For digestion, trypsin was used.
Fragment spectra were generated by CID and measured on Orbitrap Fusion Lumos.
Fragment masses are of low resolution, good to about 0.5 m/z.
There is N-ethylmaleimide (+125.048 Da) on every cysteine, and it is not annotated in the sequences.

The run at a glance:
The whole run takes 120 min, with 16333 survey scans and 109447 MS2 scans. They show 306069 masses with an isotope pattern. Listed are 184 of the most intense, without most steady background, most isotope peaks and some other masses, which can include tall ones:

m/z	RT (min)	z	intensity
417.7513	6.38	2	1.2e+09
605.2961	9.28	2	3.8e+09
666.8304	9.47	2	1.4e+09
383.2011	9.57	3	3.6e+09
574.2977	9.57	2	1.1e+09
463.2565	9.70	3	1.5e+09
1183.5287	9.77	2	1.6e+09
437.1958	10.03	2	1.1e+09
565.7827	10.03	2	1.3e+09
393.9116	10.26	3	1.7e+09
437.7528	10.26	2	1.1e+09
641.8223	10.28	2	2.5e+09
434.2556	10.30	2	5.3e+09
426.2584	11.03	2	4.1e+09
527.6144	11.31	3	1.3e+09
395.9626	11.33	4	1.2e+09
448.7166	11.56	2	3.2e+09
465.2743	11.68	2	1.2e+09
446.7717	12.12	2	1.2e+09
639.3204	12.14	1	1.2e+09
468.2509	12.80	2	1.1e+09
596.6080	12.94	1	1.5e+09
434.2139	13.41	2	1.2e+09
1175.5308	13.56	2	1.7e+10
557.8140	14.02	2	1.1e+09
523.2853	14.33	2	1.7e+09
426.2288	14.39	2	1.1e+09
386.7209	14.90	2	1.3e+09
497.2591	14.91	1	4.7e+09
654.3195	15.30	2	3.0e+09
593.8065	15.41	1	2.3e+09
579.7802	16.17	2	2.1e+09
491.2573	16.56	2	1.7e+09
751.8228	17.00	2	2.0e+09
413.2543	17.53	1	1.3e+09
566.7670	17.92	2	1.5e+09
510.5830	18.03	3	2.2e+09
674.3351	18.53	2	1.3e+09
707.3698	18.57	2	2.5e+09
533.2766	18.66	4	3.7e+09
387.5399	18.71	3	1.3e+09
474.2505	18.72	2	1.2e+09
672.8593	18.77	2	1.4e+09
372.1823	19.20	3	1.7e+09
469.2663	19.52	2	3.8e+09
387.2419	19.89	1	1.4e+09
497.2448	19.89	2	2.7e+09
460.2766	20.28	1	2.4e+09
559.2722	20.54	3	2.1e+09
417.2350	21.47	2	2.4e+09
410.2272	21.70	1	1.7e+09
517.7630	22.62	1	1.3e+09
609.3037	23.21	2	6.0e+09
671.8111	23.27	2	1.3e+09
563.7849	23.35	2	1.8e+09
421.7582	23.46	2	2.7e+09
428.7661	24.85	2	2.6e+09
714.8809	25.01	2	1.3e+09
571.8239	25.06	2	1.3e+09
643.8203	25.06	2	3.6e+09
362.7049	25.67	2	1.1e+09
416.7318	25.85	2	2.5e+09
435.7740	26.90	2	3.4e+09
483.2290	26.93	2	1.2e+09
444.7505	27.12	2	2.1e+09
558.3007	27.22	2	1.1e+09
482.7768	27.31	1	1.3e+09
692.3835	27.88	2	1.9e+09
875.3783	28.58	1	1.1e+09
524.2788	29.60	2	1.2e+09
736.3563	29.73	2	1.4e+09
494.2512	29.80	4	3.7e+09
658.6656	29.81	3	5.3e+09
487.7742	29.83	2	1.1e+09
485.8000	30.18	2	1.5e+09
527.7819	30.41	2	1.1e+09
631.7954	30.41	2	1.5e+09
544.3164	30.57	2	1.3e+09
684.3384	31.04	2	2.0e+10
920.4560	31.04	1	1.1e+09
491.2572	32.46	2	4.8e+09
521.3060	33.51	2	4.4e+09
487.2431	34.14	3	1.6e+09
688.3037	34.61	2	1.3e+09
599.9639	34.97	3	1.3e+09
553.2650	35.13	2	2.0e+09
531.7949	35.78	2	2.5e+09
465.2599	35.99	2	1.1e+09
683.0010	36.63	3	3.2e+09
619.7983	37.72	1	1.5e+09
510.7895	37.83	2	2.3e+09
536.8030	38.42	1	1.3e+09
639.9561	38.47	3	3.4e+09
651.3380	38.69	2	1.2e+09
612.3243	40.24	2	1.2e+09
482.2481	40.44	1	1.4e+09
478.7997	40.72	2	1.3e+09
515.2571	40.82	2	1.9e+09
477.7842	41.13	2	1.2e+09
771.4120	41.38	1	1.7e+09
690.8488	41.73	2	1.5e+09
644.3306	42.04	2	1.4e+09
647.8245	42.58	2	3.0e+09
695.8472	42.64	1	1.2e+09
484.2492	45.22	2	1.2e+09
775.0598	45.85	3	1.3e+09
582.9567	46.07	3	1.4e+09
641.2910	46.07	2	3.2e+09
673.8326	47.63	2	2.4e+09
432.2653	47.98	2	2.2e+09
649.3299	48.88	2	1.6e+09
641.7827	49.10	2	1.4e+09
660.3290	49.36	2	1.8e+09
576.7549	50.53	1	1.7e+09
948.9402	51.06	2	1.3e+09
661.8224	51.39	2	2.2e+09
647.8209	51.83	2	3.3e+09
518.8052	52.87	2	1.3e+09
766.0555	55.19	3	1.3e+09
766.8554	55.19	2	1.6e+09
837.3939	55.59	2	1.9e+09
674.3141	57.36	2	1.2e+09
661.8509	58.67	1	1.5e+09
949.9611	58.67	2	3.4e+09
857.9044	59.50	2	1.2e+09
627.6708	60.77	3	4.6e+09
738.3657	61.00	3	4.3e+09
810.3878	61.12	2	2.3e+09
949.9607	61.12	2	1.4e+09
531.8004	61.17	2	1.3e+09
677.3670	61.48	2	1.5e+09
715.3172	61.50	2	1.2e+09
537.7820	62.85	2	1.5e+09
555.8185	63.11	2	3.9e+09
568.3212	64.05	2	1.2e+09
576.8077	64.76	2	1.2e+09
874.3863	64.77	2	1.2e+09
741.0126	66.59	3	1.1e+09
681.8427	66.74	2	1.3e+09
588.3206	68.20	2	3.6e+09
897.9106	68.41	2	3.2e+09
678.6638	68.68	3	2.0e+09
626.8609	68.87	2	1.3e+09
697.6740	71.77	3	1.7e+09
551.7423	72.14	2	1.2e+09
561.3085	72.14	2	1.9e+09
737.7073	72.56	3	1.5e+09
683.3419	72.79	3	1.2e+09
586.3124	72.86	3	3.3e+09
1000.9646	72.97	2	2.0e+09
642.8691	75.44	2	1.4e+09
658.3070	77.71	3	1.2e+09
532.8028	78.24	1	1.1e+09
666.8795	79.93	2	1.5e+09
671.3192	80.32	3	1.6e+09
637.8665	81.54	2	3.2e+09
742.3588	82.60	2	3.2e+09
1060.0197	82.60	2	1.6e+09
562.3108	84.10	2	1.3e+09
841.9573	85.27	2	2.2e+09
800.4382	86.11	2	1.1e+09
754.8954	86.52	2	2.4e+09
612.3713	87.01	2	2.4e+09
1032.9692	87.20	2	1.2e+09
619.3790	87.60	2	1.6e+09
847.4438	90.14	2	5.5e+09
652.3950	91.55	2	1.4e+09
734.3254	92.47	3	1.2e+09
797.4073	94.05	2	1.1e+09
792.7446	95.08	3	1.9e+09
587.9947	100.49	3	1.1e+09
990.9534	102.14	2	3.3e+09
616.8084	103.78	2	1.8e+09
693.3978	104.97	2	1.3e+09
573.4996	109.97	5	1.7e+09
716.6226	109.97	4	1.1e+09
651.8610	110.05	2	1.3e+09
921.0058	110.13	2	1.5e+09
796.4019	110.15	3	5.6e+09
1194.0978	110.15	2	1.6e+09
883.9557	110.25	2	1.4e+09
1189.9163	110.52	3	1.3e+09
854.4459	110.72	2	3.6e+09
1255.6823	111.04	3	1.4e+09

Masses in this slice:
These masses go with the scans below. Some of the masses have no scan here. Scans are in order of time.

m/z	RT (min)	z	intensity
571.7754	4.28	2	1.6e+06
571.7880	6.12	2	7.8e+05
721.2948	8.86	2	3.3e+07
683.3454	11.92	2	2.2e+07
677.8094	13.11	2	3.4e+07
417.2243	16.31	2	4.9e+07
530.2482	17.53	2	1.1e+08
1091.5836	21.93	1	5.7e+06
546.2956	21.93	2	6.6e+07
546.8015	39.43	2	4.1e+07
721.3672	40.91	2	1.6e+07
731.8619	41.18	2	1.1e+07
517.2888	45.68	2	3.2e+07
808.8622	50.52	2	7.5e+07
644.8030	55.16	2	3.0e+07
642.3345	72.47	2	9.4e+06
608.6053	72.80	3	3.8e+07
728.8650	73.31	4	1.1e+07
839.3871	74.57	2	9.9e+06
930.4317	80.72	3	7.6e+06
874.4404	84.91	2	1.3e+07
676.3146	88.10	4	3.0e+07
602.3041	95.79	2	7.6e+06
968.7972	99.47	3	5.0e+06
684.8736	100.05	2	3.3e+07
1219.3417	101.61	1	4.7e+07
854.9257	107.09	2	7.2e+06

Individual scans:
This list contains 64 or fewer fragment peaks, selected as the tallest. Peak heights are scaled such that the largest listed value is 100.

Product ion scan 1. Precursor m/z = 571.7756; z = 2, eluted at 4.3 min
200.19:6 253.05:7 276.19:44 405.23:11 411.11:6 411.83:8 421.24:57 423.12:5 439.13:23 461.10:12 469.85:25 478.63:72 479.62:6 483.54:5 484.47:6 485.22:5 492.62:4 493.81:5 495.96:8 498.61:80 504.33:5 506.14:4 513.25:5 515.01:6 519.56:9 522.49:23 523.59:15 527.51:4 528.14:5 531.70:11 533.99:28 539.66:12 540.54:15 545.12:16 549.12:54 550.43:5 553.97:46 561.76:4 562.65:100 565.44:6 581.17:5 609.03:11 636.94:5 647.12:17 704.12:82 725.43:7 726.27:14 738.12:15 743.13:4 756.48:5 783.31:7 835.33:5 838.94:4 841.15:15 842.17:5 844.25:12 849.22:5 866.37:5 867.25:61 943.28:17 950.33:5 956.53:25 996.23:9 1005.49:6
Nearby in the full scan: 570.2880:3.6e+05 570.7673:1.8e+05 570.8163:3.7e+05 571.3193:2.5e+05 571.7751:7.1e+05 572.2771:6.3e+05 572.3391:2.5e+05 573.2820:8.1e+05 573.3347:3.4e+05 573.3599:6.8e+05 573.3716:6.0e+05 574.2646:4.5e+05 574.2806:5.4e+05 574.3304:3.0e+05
Potential peptides:
  SVDHGIEETR, 99%
Interpreted peaks:
m/z 276.19: y2
m/z 405.23: y3
m/z 411.11: a4
m/z 421.24: y7²⁺
m/z 439.13: b4
m/z 478.63: y8²⁺
m/z 495.96: b5
m/z 528.14: y9²⁺
m/z 533.99: y4
m/z 562.65: parent-H2O²⁺
m/z 581.17: a6
m/z 609.03: b6
m/z 647.12: y5
m/z 704.12: y6
m/z 738.12: b7
m/z 841.15: y7
m/z 842.17: y7+i
m/z 849.22: b8-H2O
m/z 867.25: b8
m/z 950.33: b9-H2O

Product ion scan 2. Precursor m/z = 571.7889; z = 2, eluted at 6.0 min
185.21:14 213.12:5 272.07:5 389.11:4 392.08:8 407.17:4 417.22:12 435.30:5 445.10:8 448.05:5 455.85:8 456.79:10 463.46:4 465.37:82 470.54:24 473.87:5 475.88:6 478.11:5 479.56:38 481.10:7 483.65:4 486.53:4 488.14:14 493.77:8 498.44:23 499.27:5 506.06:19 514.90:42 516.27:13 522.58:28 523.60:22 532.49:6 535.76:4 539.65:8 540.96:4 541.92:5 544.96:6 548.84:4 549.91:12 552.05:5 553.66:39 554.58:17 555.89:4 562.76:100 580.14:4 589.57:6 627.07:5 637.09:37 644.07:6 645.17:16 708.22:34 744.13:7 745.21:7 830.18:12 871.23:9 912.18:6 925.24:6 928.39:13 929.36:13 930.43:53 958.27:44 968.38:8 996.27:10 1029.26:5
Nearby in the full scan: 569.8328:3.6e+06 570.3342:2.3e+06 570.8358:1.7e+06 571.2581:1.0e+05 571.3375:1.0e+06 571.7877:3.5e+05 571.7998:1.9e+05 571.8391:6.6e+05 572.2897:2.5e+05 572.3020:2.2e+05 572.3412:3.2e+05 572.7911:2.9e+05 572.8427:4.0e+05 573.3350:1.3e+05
Potential peptides:
  LASYAGTSSTGK, 98%
Interpreted peaks:
m/z 185.21: b2
m/z 272.07: b3
m/z 392.08: y4
m/z 407.17: a4
m/z 417.22: b4-H2O
m/z 470.54: y10-H2O²⁺
m/z 478.11: a5
m/z 479.56: y10²⁺
m/z 488.14: b5-H2O
m/z 506.06: b5
m/z 514.90: y11²⁺
m/z 562.76: parent-H2O²⁺
m/z 580.14: y6
m/z 637.09: y7
m/z 708.22: y8
m/z 871.23: y9
m/z 958.27: y10
m/z 968.38: a11
m/z 996.27: b11
m/z 1029.26: y11

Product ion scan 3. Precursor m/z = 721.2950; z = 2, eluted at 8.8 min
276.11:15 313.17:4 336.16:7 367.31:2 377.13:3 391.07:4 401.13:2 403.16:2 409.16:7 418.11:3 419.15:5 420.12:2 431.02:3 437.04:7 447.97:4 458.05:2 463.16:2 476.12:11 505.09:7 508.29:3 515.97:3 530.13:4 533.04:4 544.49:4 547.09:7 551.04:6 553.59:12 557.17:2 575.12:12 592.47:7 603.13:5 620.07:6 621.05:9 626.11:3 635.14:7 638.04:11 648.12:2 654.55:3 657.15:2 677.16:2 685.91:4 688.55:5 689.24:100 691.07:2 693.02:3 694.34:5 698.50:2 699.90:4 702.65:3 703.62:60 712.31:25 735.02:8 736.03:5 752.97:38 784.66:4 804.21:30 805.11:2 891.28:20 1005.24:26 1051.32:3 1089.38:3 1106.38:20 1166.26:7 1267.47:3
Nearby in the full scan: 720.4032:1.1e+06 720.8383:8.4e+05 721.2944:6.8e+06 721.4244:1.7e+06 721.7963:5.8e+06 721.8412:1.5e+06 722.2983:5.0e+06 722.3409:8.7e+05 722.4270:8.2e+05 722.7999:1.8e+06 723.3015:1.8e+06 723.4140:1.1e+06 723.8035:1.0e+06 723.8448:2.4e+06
Potential peptides:
  DGYTNSDPSNDTR, 99%
Interpreted peaks:
m/z 276.11: y2
m/z 391.07: y3
m/z 419.15: b4-H2O
m/z 437.04: b4
m/z 505.09: y4
m/z 533.04: b5-H2O
m/z 551.04: b5
m/z 553.59: y10²⁺
m/z 575.12: y5-NH3
m/z 620.07: b6-H2O
m/z 621.05: b6-NH3
m/z 635.14: y11²⁺
m/z 638.04: b6
m/z 689.24: y6
m/z 712.31: parent-H2O²⁺
m/z 735.02: b7-H2O
m/z 752.97: b7
m/z 804.21: y7
m/z 805.11: y7+i
m/z 891.28: y8
m/z 1005.24: y9
m/z 1051.32: b10
m/z 1089.38: y10-NH3
m/z 1106.38: y10
m/z 1166.26: b11
m/z 1267.47: b12

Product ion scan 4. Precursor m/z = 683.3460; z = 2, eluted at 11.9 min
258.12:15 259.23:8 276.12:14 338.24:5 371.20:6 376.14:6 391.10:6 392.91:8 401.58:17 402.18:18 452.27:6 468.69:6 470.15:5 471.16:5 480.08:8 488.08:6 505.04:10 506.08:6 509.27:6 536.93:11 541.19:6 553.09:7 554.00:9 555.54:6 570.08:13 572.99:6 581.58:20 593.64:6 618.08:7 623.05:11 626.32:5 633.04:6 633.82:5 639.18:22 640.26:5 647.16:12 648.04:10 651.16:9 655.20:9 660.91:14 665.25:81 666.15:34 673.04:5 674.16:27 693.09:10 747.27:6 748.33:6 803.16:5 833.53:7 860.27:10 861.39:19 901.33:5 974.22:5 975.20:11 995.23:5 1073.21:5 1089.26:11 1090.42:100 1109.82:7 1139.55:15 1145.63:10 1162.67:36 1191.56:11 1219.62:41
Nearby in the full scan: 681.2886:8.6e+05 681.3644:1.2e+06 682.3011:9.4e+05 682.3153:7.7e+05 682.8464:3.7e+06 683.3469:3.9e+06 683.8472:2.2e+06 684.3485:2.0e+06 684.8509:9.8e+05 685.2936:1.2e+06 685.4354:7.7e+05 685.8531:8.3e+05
Potential peptides:
  VRDVYNINDEK selected as M+1, 50%
  VRDVYN(+0.98)INDEK, 45%
Interpreted peaks (first sequence):
m/z 258.12: y2-H2O
m/z 276.12: y2
m/z 371.20: b3
m/z 391.10: y3
m/z 452.27: b4-H2O
m/z 470.15: b4
m/z 488.08: y4-NH3
m/z 505.04: y4
m/z 618.08: y5
m/z 747.27: b6
m/z 860.27: b7
m/z 974.22: b8
m/z 1089.26: b9

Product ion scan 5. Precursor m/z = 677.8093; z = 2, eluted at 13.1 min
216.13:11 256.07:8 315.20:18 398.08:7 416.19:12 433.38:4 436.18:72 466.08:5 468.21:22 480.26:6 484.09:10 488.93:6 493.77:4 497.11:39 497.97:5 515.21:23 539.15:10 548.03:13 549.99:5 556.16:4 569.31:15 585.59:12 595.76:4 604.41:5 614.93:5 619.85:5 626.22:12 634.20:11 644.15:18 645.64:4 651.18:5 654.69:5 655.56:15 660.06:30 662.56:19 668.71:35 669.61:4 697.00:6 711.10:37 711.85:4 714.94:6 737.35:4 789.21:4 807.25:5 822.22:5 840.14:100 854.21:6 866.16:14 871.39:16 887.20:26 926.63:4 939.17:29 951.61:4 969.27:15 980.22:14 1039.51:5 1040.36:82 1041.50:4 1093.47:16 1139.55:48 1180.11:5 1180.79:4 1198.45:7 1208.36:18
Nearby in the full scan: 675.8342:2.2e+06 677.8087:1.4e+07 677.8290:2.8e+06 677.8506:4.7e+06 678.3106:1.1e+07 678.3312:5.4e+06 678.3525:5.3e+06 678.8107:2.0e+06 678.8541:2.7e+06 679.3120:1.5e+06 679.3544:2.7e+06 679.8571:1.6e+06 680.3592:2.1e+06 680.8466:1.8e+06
Potential peptides:
  SQVTVEYDDNGK, 99%
Interpreted peaks:
m/z 216.13: b2
m/z 315.20: b3
m/z 398.08: b4-H2O
m/z 416.19: b4
m/z 497.11: b5-H2O
m/z 515.21: b5
m/z 548.03: y5
m/z 626.22: b6-H2O
m/z 634.20: y11²⁺
m/z 644.15: b6
m/z 668.71: parent-H2O²⁺
m/z 711.10: y6
m/z 789.21: b7-H2O
m/z 807.25: b7
m/z 822.22: y7-H2O
m/z 840.14: y7
m/z 939.17: y8
m/z 1040.36: y9
m/z 1041.50: y9+i
m/z 1139.55: y10
m/z 1208.36: b11

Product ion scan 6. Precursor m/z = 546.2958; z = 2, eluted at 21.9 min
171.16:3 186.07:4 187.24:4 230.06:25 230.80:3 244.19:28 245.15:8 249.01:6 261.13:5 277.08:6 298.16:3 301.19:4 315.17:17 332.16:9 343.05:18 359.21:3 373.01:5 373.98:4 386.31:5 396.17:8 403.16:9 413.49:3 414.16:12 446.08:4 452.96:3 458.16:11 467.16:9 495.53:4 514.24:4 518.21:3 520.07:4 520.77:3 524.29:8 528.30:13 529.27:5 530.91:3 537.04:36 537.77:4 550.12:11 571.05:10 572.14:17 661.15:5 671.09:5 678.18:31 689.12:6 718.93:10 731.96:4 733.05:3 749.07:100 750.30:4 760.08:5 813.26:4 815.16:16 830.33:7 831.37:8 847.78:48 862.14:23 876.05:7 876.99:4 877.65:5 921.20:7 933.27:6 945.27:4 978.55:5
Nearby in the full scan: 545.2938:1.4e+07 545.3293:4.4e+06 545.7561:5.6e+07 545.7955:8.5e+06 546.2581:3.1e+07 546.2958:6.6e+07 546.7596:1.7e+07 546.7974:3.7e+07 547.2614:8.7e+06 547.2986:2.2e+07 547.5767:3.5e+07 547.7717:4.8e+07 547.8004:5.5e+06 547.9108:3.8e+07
Potential peptides:
  ASAIAQFAAGGK, 99%
Interpreted peaks:
m/z 186.07: y2-H2O
m/z 230.06: b3
m/z 261.13: y3
m/z 315.17: a4 or y4-NH3
m/z 332.16: y4
m/z 343.05: b4
m/z 396.17: b5-H2O
m/z 403.16: y5
m/z 414.16: b5
m/z 467.16: y10²⁺
m/z 514.24: a6
m/z 524.29: b6-H2O
m/z 537.04: parent-H2O²⁺
m/z 550.12: y6
m/z 678.18: y7
m/z 689.12: b7
m/z 749.07: y8
m/z 813.26: b9-H2O
m/z 831.37: b9
m/z 862.14: y9
m/z 933.27: y10
m/z 945.27: b11

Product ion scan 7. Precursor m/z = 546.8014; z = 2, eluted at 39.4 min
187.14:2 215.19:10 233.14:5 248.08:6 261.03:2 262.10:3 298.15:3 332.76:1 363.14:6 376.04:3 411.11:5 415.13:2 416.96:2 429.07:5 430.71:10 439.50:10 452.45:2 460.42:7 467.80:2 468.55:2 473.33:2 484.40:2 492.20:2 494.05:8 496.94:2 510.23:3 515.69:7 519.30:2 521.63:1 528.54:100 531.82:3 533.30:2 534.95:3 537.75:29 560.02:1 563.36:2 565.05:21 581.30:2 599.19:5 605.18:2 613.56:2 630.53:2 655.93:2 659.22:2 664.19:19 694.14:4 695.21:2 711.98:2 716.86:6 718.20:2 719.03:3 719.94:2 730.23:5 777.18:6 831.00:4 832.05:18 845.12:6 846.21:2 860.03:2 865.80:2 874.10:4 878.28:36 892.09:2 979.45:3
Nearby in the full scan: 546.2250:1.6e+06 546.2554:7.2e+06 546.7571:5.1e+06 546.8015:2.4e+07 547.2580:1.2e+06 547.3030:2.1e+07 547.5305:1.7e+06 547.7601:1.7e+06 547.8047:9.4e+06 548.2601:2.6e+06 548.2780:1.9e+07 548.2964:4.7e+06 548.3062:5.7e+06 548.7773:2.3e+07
Potential peptides:
  ITTLVAMDTK, 99%
Interpreted peaks:
m/z 248.08: y2
m/z 298.15: b3-H2O
m/z 363.14: y3
m/z 411.11: b4-H2O
m/z 429.07: b4
m/z 430.71: y8-H2O²⁺
m/z 439.50: y8²⁺
m/z 494.05: y4
m/z 510.23: b5-H2O
m/z 537.75: parent-H2O²⁺
m/z 565.05: y5
m/z 581.30: b6-H2O
m/z 599.19: b6
m/z 664.19: y6
m/z 730.23: b7
m/z 777.18: y7
m/z 878.28: y8
m/z 979.45: y9

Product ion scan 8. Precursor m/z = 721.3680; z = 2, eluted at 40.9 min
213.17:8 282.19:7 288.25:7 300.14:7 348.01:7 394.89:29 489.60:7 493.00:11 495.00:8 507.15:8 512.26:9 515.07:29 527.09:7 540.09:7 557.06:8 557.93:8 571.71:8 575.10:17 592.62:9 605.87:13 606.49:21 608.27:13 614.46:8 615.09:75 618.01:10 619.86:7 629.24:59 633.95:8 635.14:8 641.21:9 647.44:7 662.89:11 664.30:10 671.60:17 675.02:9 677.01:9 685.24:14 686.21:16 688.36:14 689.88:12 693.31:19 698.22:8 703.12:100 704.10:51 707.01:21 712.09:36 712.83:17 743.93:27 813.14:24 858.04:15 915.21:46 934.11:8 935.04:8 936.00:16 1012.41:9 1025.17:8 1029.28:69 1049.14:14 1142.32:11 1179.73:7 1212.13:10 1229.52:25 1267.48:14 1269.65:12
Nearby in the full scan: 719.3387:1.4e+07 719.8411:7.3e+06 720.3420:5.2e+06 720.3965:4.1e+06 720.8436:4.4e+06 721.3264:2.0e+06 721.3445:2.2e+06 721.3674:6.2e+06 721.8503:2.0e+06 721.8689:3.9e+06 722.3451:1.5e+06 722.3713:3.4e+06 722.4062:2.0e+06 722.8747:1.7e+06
Potential peptides:
  VLSINGNDPDEIR, 99%
Interpreted peaks:
m/z 213.17: b2
m/z 282.19: b3-H2O
m/z 288.25: y2
m/z 300.14: b3
m/z 515.07: y4-NH3 or y9²⁺
m/z 527.09: b5
m/z 571.71: y10²⁺
m/z 615.09: y11²⁺
m/z 629.24: y5
m/z 671.60: y12²⁺
m/z 698.22: b7
m/z 712.09: parent-H2O²⁺
m/z 813.14: b8
m/z 858.04: y7
m/z 915.21: y8
m/z 1025.17: b10
m/z 1029.28: y9
m/z 1142.32: y10
m/z 1229.52: y11
m/z 1267.48: b12

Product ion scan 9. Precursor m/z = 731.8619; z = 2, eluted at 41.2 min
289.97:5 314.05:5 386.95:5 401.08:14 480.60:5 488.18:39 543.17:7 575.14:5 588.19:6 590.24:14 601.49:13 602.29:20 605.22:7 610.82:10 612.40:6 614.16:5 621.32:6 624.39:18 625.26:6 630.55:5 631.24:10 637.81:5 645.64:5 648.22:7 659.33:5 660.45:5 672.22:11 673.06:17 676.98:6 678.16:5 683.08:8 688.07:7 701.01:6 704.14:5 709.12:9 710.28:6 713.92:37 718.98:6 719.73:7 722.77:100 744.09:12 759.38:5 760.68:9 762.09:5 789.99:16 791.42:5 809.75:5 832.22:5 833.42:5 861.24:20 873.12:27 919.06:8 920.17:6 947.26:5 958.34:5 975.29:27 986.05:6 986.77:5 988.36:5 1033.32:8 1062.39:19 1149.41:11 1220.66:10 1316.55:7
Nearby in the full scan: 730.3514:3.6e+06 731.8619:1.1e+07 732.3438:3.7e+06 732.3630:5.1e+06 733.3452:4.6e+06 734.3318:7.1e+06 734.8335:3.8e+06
Potential peptides:
  DVVYIEAANSPER, 99%
Interpreted peaks:
m/z 314.05: b3
m/z 401.08: y3
m/z 488.18: y4
m/z 575.14: y10²⁺
m/z 590.24: b5
m/z 602.29: y5
m/z 673.06: y6
m/z 722.77: parent-H2O²⁺
m/z 744.09: y7
m/z 861.24: b8
m/z 873.12: y8
m/z 958.34: b9-NH3
m/z 975.29: b9
m/z 1062.39: b10
m/z 1149.41: y10

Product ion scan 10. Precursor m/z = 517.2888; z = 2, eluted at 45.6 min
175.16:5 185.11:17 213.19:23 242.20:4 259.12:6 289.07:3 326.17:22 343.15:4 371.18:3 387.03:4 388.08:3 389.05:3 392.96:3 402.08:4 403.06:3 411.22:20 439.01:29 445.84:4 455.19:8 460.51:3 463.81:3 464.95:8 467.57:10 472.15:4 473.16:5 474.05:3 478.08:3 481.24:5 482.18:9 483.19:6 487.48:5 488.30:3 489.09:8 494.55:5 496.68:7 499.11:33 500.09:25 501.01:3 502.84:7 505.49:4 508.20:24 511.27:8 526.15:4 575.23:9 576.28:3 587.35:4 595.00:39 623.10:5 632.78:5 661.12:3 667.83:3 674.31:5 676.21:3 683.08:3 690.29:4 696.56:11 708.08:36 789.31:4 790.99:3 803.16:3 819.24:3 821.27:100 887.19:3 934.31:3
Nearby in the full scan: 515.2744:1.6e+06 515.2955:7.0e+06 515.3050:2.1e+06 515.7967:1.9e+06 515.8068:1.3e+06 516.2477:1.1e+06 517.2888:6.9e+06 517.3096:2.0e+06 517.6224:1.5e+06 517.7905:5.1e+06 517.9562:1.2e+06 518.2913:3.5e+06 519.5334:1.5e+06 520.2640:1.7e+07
Potential peptides:
  VILISDSMR, 99%
Interpreted peaks:
m/z 175.16: y1
m/z 185.11: a2
m/z 213.19: b2
m/z 326.17: b3
m/z 392.96: y3
m/z 411.22: y7²⁺ or a4
m/z 439.01: b4
m/z 467.57: y8²⁺
m/z 526.15: b5
m/z 595.00: y5
m/z 690.29: y6-H2O
m/z 708.08: y6
m/z 821.27: y7
m/z 934.31: y8

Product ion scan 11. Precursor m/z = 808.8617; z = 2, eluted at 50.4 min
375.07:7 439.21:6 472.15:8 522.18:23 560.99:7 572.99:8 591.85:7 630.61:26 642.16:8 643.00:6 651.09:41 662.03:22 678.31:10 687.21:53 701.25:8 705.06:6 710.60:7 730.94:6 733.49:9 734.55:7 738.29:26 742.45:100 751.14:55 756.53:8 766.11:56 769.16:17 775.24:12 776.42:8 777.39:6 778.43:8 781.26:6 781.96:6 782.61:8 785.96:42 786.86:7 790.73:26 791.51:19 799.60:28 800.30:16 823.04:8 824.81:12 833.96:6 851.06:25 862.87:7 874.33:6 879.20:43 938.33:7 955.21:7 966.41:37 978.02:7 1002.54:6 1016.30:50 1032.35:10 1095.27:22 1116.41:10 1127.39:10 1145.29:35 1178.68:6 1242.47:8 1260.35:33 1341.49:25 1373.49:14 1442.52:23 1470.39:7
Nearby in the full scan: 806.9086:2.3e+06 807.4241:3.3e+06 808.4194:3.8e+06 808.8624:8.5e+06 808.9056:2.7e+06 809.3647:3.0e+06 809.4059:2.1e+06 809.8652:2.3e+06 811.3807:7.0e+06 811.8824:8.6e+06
Potential peptides:
  DQLDEHLDEFAER, 99%
Interpreted peaks:
m/z 375.07: y3
m/z 472.15: b4
m/z 522.18: y4
m/z 572.99: a5 or y9²⁺
m/z 630.61: y10²⁺
m/z 651.09: y5
m/z 678.31: y11-H2O²⁺
m/z 687.21: y11²⁺
m/z 751.14: y12²⁺
m/z 766.11: y6
m/z 799.60: parent-H2O²⁺
m/z 879.20: y7
m/z 938.33: a8
m/z 966.41: b8
m/z 1016.30: y8
m/z 1095.27: b9
m/z 1127.39: y9-H2O
m/z 1145.29: y9
m/z 1242.47: b10
m/z 1260.35: y10
m/z 1373.49: y11
m/z 1442.52: b12

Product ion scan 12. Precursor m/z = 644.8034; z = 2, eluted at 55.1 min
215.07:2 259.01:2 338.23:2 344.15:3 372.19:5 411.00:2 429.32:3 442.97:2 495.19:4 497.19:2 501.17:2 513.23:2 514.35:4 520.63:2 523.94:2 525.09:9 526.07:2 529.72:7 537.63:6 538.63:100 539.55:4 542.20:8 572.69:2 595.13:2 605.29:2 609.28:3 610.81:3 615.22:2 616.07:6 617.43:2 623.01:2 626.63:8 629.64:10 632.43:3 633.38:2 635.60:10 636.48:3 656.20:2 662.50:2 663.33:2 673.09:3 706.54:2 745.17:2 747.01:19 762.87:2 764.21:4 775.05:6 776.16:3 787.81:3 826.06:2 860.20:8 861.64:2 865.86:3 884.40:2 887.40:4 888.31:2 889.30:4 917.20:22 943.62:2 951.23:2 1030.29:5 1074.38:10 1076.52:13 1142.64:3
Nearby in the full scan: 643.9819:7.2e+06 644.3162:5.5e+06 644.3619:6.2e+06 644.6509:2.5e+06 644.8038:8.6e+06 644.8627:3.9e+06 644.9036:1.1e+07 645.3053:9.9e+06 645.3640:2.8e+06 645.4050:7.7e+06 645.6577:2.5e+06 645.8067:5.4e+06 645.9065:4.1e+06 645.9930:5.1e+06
Potential peptides:
  SGNLGIMDYYR, 99%
Interpreted peaks:
m/z 259.01: b3
m/z 411.00: b5-H2O
m/z 501.17: y3
m/z 525.09: b6-NH3
m/z 526.07: b6-NH3+i
m/z 542.20: b6
m/z 572.69: y9²⁺
m/z 616.07: y4
m/z 635.60: parent-H2O²⁺
m/z 656.20: b7-NH3
m/z 673.09: b7
m/z 747.01: y5
m/z 860.20: y6
m/z 917.20: y7
m/z 951.23: b9
m/z 1030.29: y8

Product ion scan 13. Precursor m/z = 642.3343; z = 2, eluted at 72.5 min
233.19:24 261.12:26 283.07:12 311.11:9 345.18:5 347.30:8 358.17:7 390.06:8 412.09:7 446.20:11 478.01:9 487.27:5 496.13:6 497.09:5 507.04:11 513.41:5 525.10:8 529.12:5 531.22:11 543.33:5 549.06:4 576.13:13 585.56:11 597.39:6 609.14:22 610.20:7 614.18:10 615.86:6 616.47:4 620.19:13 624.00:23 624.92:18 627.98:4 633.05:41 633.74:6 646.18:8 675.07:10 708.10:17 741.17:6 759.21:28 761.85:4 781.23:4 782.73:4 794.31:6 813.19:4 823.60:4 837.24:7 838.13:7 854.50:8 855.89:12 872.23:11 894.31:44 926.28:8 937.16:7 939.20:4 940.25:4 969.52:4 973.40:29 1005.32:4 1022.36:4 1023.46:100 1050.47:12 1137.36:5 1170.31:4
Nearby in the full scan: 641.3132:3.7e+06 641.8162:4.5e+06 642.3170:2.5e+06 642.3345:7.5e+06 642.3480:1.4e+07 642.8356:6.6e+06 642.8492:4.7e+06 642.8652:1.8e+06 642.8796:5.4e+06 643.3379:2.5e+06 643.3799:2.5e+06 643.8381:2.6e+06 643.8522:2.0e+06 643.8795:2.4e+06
Potential peptides:
  FYTLIDDAVAR, 99%
Interpreted peaks:
m/z 283.07: a2
m/z 311.11: b2
m/z 345.18: y3
m/z 412.09: b3
m/z 487.27: y9²⁺
m/z 507.04: b4-H2O
m/z 525.10: b4
m/z 531.22: y5
m/z 620.19: b5-H2O
m/z 633.05: parent-H2O²⁺
m/z 646.18: y6
m/z 741.17: y7-H2O
m/z 759.21: y7
m/z 854.50: y8-H2O
m/z 872.23: y8
m/z 939.20: b8
m/z 973.40: y9

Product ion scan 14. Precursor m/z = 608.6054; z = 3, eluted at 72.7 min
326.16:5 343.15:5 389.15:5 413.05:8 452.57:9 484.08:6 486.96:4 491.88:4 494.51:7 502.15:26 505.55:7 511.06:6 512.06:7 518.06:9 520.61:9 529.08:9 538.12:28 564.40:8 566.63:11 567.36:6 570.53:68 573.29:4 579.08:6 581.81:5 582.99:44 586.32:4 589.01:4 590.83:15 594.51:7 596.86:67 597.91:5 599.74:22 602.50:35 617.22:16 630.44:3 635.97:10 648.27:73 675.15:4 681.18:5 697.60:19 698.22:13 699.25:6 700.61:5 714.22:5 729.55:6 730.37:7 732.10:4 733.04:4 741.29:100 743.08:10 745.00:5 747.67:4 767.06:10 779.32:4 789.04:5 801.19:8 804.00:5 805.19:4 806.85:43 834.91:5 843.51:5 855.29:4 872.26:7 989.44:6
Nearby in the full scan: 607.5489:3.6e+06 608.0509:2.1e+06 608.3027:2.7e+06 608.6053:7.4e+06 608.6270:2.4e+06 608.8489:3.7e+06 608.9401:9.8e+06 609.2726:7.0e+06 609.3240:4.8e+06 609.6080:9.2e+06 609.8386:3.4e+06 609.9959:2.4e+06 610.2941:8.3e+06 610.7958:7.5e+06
Potential peptides:
  NPMSVYEVHMGSWMR, 99%
Interpreted peaks:
m/z 452.57: y7²⁺
m/z 502.15: y8²⁺
m/z 511.06: b5-H2O
m/z 512.06: b5-NH3
m/z 520.61: b9-NH3²⁺ or b9-H2O²⁺
m/z 529.08: b5 or b9²⁺
m/z 538.12: y13³⁺
m/z 566.63: y9²⁺
m/z 570.53: y14³⁺
m/z 579.08: y4
m/z 602.50: parent-H2O³⁺
m/z 635.97: y5
m/z 648.27: y10²⁺
m/z 697.60: y11²⁺
m/z 741.29: y12²⁺
m/z 767.06: y6
m/z 806.85: y13²⁺
m/z 855.29: y14²⁺

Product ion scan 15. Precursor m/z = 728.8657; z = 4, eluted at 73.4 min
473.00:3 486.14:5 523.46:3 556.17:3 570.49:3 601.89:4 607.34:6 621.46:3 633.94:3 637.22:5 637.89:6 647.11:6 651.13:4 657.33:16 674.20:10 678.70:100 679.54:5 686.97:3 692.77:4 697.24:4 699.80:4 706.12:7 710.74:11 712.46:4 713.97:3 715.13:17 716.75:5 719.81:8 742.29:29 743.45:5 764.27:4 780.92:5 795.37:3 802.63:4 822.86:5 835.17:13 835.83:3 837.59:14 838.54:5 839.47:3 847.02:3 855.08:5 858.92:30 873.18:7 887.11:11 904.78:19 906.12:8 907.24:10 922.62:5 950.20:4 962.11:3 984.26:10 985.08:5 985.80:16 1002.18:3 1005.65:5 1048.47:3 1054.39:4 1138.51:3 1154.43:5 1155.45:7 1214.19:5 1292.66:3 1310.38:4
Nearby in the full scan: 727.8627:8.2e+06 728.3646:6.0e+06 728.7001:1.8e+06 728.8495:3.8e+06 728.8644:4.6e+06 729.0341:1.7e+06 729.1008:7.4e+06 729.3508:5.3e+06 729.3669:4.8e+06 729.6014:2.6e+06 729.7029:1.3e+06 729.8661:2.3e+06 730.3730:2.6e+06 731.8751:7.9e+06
Potential peptides:
  LRNM(+15.99)TSHSARVSSLSWNSYILSSGSR, 45%
Interpreted peaks:
m/z 657.33: y18³⁺
m/z 678.70: b12²⁺ or y12²⁺
m/z 950.20: y17²⁺
m/z 985.80: y18²⁺

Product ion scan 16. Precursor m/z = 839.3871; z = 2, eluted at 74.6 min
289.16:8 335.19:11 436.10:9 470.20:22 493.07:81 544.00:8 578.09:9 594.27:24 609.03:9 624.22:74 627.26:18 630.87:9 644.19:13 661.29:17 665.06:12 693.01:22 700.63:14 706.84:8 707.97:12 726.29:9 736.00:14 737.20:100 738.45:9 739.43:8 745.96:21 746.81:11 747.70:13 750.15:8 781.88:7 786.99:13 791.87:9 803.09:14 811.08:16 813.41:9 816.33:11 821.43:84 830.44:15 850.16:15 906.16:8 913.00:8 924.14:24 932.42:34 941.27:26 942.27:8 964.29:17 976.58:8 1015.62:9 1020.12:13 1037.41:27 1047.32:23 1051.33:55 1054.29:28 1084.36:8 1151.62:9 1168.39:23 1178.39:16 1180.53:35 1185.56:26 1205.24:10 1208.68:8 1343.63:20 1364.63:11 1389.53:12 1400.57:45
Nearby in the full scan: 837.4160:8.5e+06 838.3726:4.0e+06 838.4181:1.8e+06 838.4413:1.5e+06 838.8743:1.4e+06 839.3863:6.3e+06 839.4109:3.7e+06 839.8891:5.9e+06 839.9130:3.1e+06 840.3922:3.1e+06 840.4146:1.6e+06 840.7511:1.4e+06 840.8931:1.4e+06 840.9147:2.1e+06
Potential peptides:
  NYGYESNIIMGFNR, 99%
Interpreted peaks:
m/z 289.16: y2
m/z 335.19: b3
m/z 436.10: y3
m/z 470.20: a4
m/z 493.07: y4
m/z 609.03: b5-H2O
m/z 624.22: y5
m/z 627.26: b5
m/z 737.20: y6
m/z 830.44: parent-H2O²⁺
m/z 850.16: y7
m/z 941.27: b8
m/z 942.27: b8+i
m/z 964.29: y8
m/z 1037.41: b9-NH3
m/z 1051.33: y9
m/z 1054.29: b9
m/z 1168.39: b10-NH3
m/z 1180.53: y10
m/z 1185.56: b10
m/z 1343.63: y11
m/z 1389.53: b12
m/z 1400.57: y12

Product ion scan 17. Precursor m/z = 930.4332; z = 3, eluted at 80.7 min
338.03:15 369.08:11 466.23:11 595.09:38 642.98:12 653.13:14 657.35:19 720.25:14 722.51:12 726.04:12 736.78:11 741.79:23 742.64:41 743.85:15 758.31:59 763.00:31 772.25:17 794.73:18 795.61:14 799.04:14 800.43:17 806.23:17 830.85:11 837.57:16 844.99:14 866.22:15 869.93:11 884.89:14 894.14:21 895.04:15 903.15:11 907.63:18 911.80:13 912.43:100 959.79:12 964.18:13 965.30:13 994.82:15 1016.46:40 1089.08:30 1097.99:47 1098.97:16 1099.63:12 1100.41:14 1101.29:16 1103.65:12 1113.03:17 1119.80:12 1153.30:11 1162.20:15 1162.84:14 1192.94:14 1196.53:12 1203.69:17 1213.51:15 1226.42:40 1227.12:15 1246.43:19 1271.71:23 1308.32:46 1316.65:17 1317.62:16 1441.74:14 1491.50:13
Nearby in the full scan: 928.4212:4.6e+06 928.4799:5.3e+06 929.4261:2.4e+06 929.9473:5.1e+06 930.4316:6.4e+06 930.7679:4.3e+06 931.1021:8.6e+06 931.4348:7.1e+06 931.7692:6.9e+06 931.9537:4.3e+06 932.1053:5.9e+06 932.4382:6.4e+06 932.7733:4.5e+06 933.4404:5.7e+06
Potential peptides:
  TVHVSTYQAASGAGAAAMDELYEQYR, 99%
Interpreted peaks:
m/z 338.03: y2 or b3
m/z 466.23: y3
m/z 595.09: y4
m/z 736.78: b16²⁺
m/z 758.31: y5
m/z 772.25: b17²⁺
m/z 794.73: y14²⁺
m/z 866.22: y16²⁺
m/z 959.79: b20²⁺
m/z 1016.46: b21²⁺
m/z 1089.08: b22-H2O²⁺
m/z 1097.99: b22²⁺
m/z 1162.84: b23²⁺
m/z 1226.42: y23²⁺ or b24²⁺
m/z 1246.43: y9
m/z 1308.32: b25²⁺

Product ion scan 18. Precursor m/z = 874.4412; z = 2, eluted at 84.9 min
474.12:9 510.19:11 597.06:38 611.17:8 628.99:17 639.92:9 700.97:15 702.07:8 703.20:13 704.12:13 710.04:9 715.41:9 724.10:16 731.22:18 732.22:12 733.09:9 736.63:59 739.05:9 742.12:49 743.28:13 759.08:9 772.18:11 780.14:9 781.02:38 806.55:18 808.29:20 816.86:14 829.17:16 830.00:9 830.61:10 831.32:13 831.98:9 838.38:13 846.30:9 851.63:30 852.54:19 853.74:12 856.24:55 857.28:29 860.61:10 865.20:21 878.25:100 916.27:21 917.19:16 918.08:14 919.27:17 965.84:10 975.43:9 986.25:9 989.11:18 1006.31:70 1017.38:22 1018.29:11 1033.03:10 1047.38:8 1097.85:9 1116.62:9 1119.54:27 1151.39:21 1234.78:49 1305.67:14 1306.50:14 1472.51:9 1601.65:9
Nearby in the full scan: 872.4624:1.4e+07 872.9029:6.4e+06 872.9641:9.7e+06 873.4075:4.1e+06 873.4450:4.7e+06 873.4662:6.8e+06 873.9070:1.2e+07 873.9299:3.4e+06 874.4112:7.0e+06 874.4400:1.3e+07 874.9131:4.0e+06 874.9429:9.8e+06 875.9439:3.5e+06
Potential peptides:
  VDDLADLQPALSEAYK, 99%
Interpreted peaks:
m/z 510.19: y4
m/z 597.06: y5
m/z 628.99: b6
m/z 710.04: y6 or y13²⁺
m/z 724.10: b7-H2O
m/z 742.12: b7
m/z 743.28: b7+i
m/z 781.02: y7
m/z 865.20: parent-H2O²⁺
m/z 878.25: y8
m/z 1006.31: y9
m/z 1119.54: y10
m/z 1151.39: b11
m/z 1601.65: b15

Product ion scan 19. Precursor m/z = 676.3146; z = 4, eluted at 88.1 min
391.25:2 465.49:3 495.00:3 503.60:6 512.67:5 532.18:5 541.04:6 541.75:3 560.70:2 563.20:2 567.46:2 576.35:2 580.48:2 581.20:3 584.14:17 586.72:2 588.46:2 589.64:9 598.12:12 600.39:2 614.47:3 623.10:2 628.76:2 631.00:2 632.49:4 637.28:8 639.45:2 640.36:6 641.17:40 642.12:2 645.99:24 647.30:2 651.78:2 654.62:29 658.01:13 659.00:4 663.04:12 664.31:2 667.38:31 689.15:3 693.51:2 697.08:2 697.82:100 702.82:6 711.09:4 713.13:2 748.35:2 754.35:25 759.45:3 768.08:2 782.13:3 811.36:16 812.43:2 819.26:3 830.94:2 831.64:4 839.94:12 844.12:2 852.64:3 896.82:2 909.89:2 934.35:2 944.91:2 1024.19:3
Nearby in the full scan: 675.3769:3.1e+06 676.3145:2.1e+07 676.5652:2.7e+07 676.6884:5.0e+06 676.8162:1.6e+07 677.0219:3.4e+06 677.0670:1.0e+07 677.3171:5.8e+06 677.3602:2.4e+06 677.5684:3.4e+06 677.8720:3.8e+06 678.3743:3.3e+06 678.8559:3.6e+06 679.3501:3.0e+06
Potential peptides:
  EVHDSCNNGNIINWQALIHEDR, 90%
Interpreted peaks:
m/z 598.12: b10²⁺
m/z 645.99: b11-H2O²⁺
m/z 654.62: b11²⁺
m/z 697.82: y11²⁺
m/z 754.35: y12²⁺
m/z 811.36: y13²⁺
m/z 839.94: y14²⁺

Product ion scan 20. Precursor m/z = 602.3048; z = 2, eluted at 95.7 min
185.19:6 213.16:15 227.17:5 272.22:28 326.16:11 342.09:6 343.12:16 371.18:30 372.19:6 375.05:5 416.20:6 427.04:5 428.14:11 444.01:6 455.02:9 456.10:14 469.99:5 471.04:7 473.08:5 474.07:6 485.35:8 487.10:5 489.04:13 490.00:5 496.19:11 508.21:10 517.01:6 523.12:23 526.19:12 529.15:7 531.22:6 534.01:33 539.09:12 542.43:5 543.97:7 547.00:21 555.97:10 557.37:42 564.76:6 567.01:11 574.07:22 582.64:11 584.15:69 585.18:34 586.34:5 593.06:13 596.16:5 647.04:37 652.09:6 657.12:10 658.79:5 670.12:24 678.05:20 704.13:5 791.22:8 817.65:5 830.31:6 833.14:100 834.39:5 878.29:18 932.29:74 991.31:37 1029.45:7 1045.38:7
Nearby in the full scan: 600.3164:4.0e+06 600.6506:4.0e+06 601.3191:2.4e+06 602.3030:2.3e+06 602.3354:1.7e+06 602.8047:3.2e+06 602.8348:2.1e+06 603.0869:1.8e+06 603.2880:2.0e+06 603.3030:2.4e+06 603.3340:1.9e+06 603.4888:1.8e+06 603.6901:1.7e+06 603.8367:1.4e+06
Potential peptides:
  SAIVWLCMR, 90%
Interpreted peaks:
m/z 272.22: b3
m/z 371.18: b4
m/z 372.19: b4+i
m/z 517.01: y3-NH3
m/z 523.12: y7²⁺
m/z 529.15: a5
m/z 534.01: y3
m/z 539.09: b5-H2O
m/z 557.37: b5
m/z 593.06: parent-H2O²⁺
m/z 647.04: y4
m/z 652.09: b6-H2O
m/z 670.12: b6
m/z 833.14: y5
m/z 932.29: y6
m/z 1029.45: b8
m/z 1045.38: y7

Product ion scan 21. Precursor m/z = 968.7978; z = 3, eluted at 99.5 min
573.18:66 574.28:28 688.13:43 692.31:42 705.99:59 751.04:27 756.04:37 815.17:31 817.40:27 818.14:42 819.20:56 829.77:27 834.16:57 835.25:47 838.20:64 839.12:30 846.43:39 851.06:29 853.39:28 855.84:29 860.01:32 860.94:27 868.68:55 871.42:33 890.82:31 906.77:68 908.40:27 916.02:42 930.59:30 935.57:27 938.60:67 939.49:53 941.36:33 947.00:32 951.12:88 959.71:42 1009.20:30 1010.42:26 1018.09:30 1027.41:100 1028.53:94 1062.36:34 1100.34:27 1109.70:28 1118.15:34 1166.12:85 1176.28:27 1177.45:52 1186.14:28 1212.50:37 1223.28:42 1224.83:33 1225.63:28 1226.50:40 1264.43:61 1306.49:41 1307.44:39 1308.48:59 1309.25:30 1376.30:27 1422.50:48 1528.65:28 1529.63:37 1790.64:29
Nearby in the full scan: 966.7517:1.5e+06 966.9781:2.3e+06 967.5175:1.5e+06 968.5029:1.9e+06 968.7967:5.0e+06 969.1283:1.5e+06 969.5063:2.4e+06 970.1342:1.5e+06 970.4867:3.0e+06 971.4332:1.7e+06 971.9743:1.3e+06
Potential peptides:
  HGVEGIVFSSSCTVYGQPDELPVTEK selected as M+1, 90%
Interpreted peaks:
m/z 573.18: y5
m/z 574.28: y5+i
m/z 692.31: b7
m/z 815.17: y7
m/z 846.43: b15²⁺
m/z 908.40: b9-H2O
m/z 930.59: y8 or b17-NH3²⁺
m/z 1027.41: y9
m/z 1100.34: b11 or b20-H2O²⁺
m/z 1109.70: b20²⁺
m/z 1166.12: b21²⁺
m/z 1212.50: y11
m/z 1264.43: b23²⁺
m/z 1528.65: b14

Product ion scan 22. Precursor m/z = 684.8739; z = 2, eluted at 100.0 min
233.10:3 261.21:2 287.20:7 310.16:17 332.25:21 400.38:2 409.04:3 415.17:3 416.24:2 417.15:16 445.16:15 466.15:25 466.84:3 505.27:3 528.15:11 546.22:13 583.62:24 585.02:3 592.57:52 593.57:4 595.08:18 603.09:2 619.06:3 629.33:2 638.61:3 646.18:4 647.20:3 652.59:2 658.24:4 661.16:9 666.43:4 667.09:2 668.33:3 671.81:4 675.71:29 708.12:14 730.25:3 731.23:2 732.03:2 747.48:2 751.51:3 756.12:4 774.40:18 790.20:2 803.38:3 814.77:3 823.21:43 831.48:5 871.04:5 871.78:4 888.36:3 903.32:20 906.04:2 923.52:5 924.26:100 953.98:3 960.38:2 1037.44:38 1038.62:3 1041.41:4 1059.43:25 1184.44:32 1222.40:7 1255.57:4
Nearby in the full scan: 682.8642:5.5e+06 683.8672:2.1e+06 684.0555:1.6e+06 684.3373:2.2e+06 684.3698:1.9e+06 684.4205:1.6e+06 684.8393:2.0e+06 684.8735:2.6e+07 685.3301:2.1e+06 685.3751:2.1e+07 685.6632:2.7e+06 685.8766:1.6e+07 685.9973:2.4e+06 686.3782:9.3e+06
Potential peptides:
  LAFLTDIEGVYK, 99%
Interpreted peaks:
m/z 310.16: y2
m/z 332.25: b3
m/z 409.04: y3
m/z 417.15: a4
m/z 445.16: b4
m/z 466.15: y4
m/z 528.15: b5-H2O
m/z 546.22: b5
m/z 583.62: y10-H2O²⁺
m/z 592.57: y10²⁺
m/z 595.08: y5
m/z 661.16: b6
m/z 675.71: parent-H2O²⁺
m/z 708.12: y6
m/z 774.40: b7
m/z 823.21: y7
m/z 903.32: b8
m/z 924.26: y8
m/z 960.38: b9
m/z 1037.44: y9
m/z 1038.62: y9+i
m/z 1041.41: b10-H2O
m/z 1059.43: b10
m/z 1184.44: y10
m/z 1222.40: b11
m/z 1255.57: y11

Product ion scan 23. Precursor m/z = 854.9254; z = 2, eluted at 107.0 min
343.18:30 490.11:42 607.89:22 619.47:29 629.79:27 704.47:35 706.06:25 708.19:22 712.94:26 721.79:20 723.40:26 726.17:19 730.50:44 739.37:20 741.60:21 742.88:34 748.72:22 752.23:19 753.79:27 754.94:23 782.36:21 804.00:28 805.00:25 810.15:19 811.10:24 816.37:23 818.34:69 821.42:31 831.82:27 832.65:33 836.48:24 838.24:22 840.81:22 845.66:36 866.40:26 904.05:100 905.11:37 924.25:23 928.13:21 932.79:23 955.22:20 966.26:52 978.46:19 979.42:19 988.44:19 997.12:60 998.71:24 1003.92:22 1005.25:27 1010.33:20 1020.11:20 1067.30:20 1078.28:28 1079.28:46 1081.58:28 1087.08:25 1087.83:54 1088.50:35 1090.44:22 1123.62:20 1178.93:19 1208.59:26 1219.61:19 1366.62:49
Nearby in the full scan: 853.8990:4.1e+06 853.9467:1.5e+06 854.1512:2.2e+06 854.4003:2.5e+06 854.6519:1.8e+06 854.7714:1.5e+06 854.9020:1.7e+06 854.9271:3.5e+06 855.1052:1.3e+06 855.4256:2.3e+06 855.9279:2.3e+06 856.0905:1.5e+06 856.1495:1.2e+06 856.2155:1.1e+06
Potential peptides:
  NDAEEAIIFSEFPVK, 65%
Interpreted peaks:
m/z 343.18: y3
m/z 490.11: y4
m/z 629.79: b6
m/z 704.47: y12²⁺
m/z 706.06: y6
m/z 726.17: b7-NH3
m/z 742.88: b7
m/z 838.24: b8-H2O
m/z 845.66: parent-H2O²⁺
m/z 966.26: y8
m/z 1079.28: y9
m/z 1090.44: b10
m/z 1366.62: b12

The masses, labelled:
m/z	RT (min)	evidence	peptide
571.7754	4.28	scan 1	SVDHGIEETR
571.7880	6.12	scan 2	LASYAGTSSTGK
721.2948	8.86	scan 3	DGYTNSDPSNDTR
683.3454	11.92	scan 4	VRDVYNINDEK selected as M+1 (uncertain)
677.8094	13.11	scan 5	SQVTVEYDDNGK
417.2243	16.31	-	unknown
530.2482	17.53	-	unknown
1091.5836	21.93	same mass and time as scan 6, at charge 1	ASAIAQFAAGGK
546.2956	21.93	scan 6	ASAIAQFAAGGK
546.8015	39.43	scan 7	ITTLVAMDTK
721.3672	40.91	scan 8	VLSINGNDPDEIR
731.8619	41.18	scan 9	DVVYIEAANSPER
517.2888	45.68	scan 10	VILISDSMR
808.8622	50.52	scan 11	DQLDEHLDEFAER
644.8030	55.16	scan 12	SGNLGIMDYYR
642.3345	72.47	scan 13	FYTLIDDAVAR
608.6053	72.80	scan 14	NPMSVYEVHMGSWMR
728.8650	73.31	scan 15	LRNM(+15.99)TSHSARVSSLSWNSYILSSGSR (only a guess)
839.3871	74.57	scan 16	NYGYESNIIMGFNR
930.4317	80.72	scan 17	TVHVSTYQAASGAGAAAMDELYEQYR
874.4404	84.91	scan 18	VDDLADLQPALSEAYK
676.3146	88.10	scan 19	EVHDSCNNGNIINWQALIHEDR
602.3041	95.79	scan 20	SAIVWLCMR
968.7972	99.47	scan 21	HGVEGIVFSSSCTVYGQPDELPVTEK selected as M+1
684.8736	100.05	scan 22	LAFLTDIEGVYK
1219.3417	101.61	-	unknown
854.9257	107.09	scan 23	NDAEEAIIFSEFPVK (uncertain)